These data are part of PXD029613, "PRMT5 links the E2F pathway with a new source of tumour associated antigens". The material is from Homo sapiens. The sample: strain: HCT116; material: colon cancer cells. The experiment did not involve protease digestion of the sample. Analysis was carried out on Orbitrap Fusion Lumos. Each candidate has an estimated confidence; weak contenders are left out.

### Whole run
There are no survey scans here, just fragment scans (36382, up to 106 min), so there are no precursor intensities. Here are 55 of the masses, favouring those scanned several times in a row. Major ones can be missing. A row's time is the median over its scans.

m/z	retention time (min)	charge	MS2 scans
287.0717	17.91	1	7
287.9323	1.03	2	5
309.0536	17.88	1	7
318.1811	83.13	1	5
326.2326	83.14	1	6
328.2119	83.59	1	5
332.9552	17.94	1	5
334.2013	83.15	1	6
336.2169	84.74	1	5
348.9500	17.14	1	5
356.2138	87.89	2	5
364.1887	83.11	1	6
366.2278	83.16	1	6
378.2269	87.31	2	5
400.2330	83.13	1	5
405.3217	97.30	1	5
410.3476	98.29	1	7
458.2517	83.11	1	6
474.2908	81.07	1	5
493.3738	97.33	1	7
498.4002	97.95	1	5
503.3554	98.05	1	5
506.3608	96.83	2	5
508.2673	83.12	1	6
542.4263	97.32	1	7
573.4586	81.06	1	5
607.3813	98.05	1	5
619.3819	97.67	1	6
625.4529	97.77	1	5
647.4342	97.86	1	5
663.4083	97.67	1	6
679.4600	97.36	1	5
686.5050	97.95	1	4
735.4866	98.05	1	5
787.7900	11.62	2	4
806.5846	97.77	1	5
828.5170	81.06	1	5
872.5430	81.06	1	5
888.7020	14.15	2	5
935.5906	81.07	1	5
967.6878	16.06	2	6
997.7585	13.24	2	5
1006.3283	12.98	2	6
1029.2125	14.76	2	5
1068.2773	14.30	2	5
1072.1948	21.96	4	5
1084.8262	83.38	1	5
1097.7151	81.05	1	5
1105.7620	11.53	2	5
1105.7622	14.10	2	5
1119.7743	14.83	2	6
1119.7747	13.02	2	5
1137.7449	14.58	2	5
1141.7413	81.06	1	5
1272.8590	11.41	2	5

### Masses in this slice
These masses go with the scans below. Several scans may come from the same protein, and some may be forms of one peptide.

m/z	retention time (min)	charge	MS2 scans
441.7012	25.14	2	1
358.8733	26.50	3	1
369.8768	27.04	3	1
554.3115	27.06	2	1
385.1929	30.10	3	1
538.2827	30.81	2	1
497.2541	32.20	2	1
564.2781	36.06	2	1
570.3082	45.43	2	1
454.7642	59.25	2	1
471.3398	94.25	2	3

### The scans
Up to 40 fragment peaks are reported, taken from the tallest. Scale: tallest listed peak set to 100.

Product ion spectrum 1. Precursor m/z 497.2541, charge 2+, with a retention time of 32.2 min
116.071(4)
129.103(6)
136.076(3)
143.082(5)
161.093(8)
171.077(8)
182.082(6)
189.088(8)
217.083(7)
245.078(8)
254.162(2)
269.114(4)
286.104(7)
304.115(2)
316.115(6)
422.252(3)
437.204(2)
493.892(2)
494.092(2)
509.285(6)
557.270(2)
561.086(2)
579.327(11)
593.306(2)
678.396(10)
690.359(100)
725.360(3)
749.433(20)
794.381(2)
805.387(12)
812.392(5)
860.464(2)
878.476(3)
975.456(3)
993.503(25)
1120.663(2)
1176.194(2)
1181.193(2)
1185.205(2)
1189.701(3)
Peak assignments:
* 129.103 = y1-H2O
* 217.083 = a2
* 245.078 = b2
* 316.115 = b3
* 579.327 = y4
* 678.396 = y5
* 749.433 = y6
* 860.464 = y7-H2O
* 878.476 = y7
* 993.503 = prec
Proposed sequence: DEAVFREK (near certain, 99%)
Source protein: Antiviral innate immune response receptor RIG-I (RIGI, O95786)
Likely interfering peptide: STDPRPASY (2+, m/z 497.24): y1 182.082, b2 189.088, y2 269.114, b3 304.115, y4 437.204, b5 557.270, y5 593.306, y6 690.359, b7 725.360, y7 805.387, b8 812.392

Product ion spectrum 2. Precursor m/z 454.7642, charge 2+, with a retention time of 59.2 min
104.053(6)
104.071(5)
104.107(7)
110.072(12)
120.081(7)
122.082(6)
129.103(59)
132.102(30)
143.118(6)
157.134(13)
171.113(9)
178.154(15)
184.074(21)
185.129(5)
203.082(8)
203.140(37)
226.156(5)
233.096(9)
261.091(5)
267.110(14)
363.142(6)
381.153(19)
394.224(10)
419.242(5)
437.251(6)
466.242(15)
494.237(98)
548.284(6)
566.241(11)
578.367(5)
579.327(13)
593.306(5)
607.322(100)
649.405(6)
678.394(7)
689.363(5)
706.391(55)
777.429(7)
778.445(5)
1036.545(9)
Peak assignments:
* 110.072 = H immonium
* 132.102 = y1
* 143.118 = int(VA-CO)
* 171.113 = int(VA)
* 185.129 = y2-H2O
* 203.140 = y2
* 267.110 = b2
* 363.142 = b3-H2O
* 381.153 = b3
* 466.242 = a4
* 494.237 = b4
* 579.327 = a5
* 607.322 = b5
* 678.394 = a6
* 689.363 = b6-NH3
* 706.391 = b6
* 777.429 = b7
Proposed sequence: HENIIVAI (near certain, 99%)
Source protein: C-Maf-inducing protein (CMIP, Q8IY22)

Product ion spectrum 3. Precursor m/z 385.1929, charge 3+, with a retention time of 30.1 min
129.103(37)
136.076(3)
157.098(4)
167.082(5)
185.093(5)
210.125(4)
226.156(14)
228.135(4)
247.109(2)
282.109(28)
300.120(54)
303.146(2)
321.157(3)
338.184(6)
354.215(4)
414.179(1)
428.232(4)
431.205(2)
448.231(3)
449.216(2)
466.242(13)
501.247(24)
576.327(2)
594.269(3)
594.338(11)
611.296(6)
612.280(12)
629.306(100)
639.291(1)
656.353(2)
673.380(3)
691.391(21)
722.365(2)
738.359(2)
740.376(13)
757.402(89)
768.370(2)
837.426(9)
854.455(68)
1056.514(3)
Peak assignments:
* 136.076 = Y immonium
* 157.098 = a2
* 167.082 = b2-H2O
* 185.093 = b2
* 226.156 = int(PK)
* 282.109 = b3-H2O
* 300.120 = b3
* 321.157 = y2-NH3
* 338.184 = y2
* 354.215 = int(PKQ)
* 448.231 = int(QYR)
* 501.247 = y3
* 576.327 = int(KQYR)
* 611.296 = y4-H2O
* 612.280 = y4-NH3
* 629.306 = y4
* 673.380 = int(PKQYR)
* 740.376 = y5-NH3
* 757.402 = y5
* 837.426 = y6-NH3
* 854.455 = y6
* 1056.514 = y8
Proposed sequence: PSDPKQYRY (near certain, 99%)
Source protein: Nardilysin (NRDC, O43847)

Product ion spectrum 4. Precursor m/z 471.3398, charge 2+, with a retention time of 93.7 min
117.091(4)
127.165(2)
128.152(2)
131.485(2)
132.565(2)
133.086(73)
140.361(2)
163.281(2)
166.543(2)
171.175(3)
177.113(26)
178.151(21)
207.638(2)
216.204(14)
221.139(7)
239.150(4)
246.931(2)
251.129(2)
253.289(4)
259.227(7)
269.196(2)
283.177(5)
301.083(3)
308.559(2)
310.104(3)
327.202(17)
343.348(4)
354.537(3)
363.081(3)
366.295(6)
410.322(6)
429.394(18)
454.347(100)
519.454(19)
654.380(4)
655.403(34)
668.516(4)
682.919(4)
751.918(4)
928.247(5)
Peak assignments: no ion series assigned
Proposed sequence: unassigned

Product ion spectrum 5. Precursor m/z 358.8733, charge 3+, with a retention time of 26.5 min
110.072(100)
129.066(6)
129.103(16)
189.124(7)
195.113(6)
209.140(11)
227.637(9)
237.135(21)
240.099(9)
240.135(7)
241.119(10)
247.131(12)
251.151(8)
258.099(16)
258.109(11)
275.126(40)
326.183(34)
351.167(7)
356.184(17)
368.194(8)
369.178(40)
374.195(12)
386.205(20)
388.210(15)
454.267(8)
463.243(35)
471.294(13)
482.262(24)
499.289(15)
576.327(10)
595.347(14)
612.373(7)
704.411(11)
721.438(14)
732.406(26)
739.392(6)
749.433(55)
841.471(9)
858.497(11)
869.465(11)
Peak assignments:
* 110.072 = H immonium
* 189.124 = y2
* 209.140 = int(HV-CO)
* 237.135 = int(HV)
* 240.099 = int(EQ-H2O)
* 240.135 = b2-H2O
* 241.119 = b2-NH3
* 247.131 = int(HH-CO)
* 251.151 = int(IH)
* 258.109 = int(EQ)
* 275.126 = int(HH)
* 326.183 = y3
* 368.194 = b3-H2O
* 369.178 = b3-NH3
* 374.195 = int(HHV)
* 386.205 = b3
* 388.210 = int(IHH)
* 463.243 = y4
* 471.294 = a4
* 482.262 = b4-NH3
* 499.289 = b4
* 576.327 = y5
* 595.347 = b5-NH3
* 612.373 = b5
* 721.438 = a6
* 732.406 = b6-NH3
* 749.433 = b6
* 869.465 = b7-NH3
Proposed sequence: KEQIIHHVA (near certain, 99%)
Source protein: Ceramide synthase 2 (CERS2, Q96G23)

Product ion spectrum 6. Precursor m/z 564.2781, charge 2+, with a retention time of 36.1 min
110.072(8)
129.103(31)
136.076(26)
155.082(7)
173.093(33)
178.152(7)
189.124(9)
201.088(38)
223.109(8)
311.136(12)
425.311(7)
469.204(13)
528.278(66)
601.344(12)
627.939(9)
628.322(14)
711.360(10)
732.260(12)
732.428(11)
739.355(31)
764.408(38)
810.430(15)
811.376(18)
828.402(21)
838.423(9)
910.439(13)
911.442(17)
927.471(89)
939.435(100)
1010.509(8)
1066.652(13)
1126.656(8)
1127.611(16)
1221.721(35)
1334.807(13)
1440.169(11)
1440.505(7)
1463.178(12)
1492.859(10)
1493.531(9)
Peak assignments:
* 136.076 = Y immonium
* 173.093 = a2
* 189.124 = y2
* 201.088 = b2
* 601.344 = y5
* 764.408 = y6
* 811.376 = b6
* 910.439 = y7-NH3
* 911.442 = a7
* 927.471 = y7
* 939.435 = b7
Proposed sequence: AEYYRQQVA (near certain, 99%)
Source protein: Far upstream element-binding protein 3 (FUBP3, Q96I24)

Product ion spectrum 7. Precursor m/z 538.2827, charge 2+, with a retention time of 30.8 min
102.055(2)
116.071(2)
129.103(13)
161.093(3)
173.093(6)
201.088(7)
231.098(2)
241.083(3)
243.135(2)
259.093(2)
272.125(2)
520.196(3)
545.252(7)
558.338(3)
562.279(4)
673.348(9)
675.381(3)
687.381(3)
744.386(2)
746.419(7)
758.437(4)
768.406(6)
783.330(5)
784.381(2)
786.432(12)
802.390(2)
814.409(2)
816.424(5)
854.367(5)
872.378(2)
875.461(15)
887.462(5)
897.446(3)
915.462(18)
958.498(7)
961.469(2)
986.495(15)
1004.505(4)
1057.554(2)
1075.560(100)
Peak assignments:
* 102.055 = E immonium
* 161.093 = y2
* 272.125 = y3-H2O
* 545.252 = b4
* 673.348 = b5
* 758.437 = a6
* 786.432 = b6
* 1075.560 = prec
Proposed sequence: REQMKIEAA (near certain, 99%)
Source protein: Chromodomain-helicase-DNA-binding protein 8 (CHD8, Q9HCK8)

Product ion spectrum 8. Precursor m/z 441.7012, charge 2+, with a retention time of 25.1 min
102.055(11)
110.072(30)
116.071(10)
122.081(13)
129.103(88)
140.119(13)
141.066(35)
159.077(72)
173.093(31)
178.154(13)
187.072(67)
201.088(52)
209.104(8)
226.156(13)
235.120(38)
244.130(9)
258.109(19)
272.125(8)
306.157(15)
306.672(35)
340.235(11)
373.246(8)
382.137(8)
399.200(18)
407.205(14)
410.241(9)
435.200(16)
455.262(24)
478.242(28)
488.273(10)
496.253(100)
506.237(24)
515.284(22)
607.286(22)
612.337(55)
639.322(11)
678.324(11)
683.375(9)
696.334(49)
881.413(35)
Peak assignments:
* 102.055 = E immonium
* 110.072 = H immonium
* 159.077 = a2
* 173.093 = y2-H2O
* 187.072 = b2
* 209.104 = int(HA)
* 235.120 = int(PH)
* 244.130 = y3-H2O
* 258.109 = b3
* 306.157 = int(PHA)
* 399.200 = y4
* 407.205 = int(PHAT)
* 435.200 = int(AEPH)
* 478.242 = y5-H2O
* 496.253 = y5
* 607.286 = y6-H2O
* 678.324 = y7-H2O
* 696.334 = y7
Proposed sequence: GEAEPHATA (near certain, 98%)
Source protein: Zinc finger and BTB domain-containing protein 18 (ZBTB18, Q99592)
Likely interfering peptide: AEAPPSKSP (2+, m/z 442.23): y1 116.071, b2 201.088, b3 272.125, y5 515.284, y6 612.337, y7 683.375

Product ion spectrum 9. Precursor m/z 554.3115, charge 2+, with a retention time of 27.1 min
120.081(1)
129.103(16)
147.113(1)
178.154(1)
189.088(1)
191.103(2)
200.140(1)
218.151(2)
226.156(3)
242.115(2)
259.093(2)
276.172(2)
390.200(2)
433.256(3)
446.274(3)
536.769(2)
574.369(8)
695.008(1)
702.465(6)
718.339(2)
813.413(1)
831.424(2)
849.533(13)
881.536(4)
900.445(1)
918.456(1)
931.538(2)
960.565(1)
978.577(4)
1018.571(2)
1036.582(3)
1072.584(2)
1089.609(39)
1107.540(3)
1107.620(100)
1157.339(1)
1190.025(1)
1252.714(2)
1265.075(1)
Peak assignments:
* 120.081 = F immonium
* 259.093 = b2
* 446.274 = y4
* 574.369 = y5
* 702.465 = y6
* 849.533 = y7
* 931.538 = b7
* 960.565 = y8-H2O
* 978.577 = y8
* 1018.571 = b8
* 1107.620 = prec
Proposed sequence: EEFKKIRSA (near certain, 99%)
Source protein: Regulator of G-protein signaling 16 (RGS16, O15492)

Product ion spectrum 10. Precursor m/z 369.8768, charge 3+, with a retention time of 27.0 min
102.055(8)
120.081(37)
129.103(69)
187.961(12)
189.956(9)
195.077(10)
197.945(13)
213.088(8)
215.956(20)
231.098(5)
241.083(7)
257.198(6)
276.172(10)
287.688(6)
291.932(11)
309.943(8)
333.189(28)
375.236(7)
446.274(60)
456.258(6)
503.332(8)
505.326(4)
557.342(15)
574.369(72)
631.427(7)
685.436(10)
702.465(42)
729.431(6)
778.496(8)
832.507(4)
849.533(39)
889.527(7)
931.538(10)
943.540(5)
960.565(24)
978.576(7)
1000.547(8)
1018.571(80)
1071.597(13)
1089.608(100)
The same neutral mass as scan 9, at another charge and at about the same time. Recurring here: scan 9's b7, b8, y4, y5, y6, y7 and y8.
Peak assignments:
* 102.055 = a1
* 120.081 = F immonium
* 231.098 = a2
* 241.083 = b2-H2O
* 257.198 = int(KK)
* 276.172 = int(FK)
* 287.688 = y5(2+)
* 333.189 = y3
* 446.274 = y4
* 557.342 = y5-NH3
* 574.369 = y5
* 685.436 = y6-NH3
* 702.465 = y6
* 832.507 = y7-NH3
* 849.533 = y7
* 931.538 = b7
* 960.565 = y8-H2O
* 978.576 = y8
* 1018.571 = b8
Proposed sequence: EEFKKIRSA (near certain, 99%)
Source protein: Regulator of G-protein signaling 16 (RGS16, O15492)

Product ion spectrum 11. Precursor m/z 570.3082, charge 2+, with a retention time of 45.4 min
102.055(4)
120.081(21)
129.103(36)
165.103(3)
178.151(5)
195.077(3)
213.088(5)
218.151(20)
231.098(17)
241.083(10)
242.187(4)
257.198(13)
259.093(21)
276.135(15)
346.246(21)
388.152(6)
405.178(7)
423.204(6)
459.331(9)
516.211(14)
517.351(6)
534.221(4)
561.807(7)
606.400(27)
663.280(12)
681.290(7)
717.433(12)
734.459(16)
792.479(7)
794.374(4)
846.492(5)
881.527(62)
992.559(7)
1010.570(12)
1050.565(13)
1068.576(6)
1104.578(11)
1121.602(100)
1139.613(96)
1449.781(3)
Peak assignments:
* 102.055 = a1
* 120.081 = F immonium
* 218.151 = y2
* 231.098 = a2
* 241.083 = b2-H2O
* 242.187 = int(IK)
* 257.198 = int(KK)
* 259.093 = b2
* 276.135 = int(FQ)
* 346.246 = y3
* 388.152 = b3-H2O
* 405.178 = int(EFQ)
* 423.204 = int(FQF)
* 459.331 = y4
* 516.211 = b4-H2O
* 517.351 = int(FIKK)
* 534.221 = b4
* 606.400 = y5
* 663.280 = b5-H2O
* 681.290 = b5
* 717.433 = y6-NH3
* 734.459 = y6
* 794.374 = b6
* 881.527 = y7
* 992.559 = y8-H2O
* 1010.570 = y8
* 1050.565 = b8
* 1139.613 = prec
Proposed sequence: EEFQFIKKA (near certain, 99%)
Source protein: Microfibrillar-associated protein 1 (MFAP1, P55081)

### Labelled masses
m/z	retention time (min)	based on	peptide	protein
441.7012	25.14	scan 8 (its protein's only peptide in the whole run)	GEAEPHATA	ZBTB18 (rests on one peptide)
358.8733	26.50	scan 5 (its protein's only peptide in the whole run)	KEQIIHHVA	CERS2 (rests on one peptide)
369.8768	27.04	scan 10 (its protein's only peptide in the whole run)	EEFKKIRSA	RGS16 (rests on one peptide)
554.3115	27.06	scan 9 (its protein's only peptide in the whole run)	EEFKKIRSA	RGS16 (rests on one peptide)
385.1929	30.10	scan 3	PSDPKQYRY	NRDC
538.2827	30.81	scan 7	REQMKIEAA	CHD8
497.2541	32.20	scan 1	DEAVFREK	RIGI
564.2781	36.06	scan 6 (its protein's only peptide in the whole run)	AEYYRQQVA	FUBP3 (rests on one peptide)
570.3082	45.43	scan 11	EEFQFIKKA	MFAP1
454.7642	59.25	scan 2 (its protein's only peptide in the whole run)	HENIIVAI	CMIP (rests on one peptide)
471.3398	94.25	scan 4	unknown	-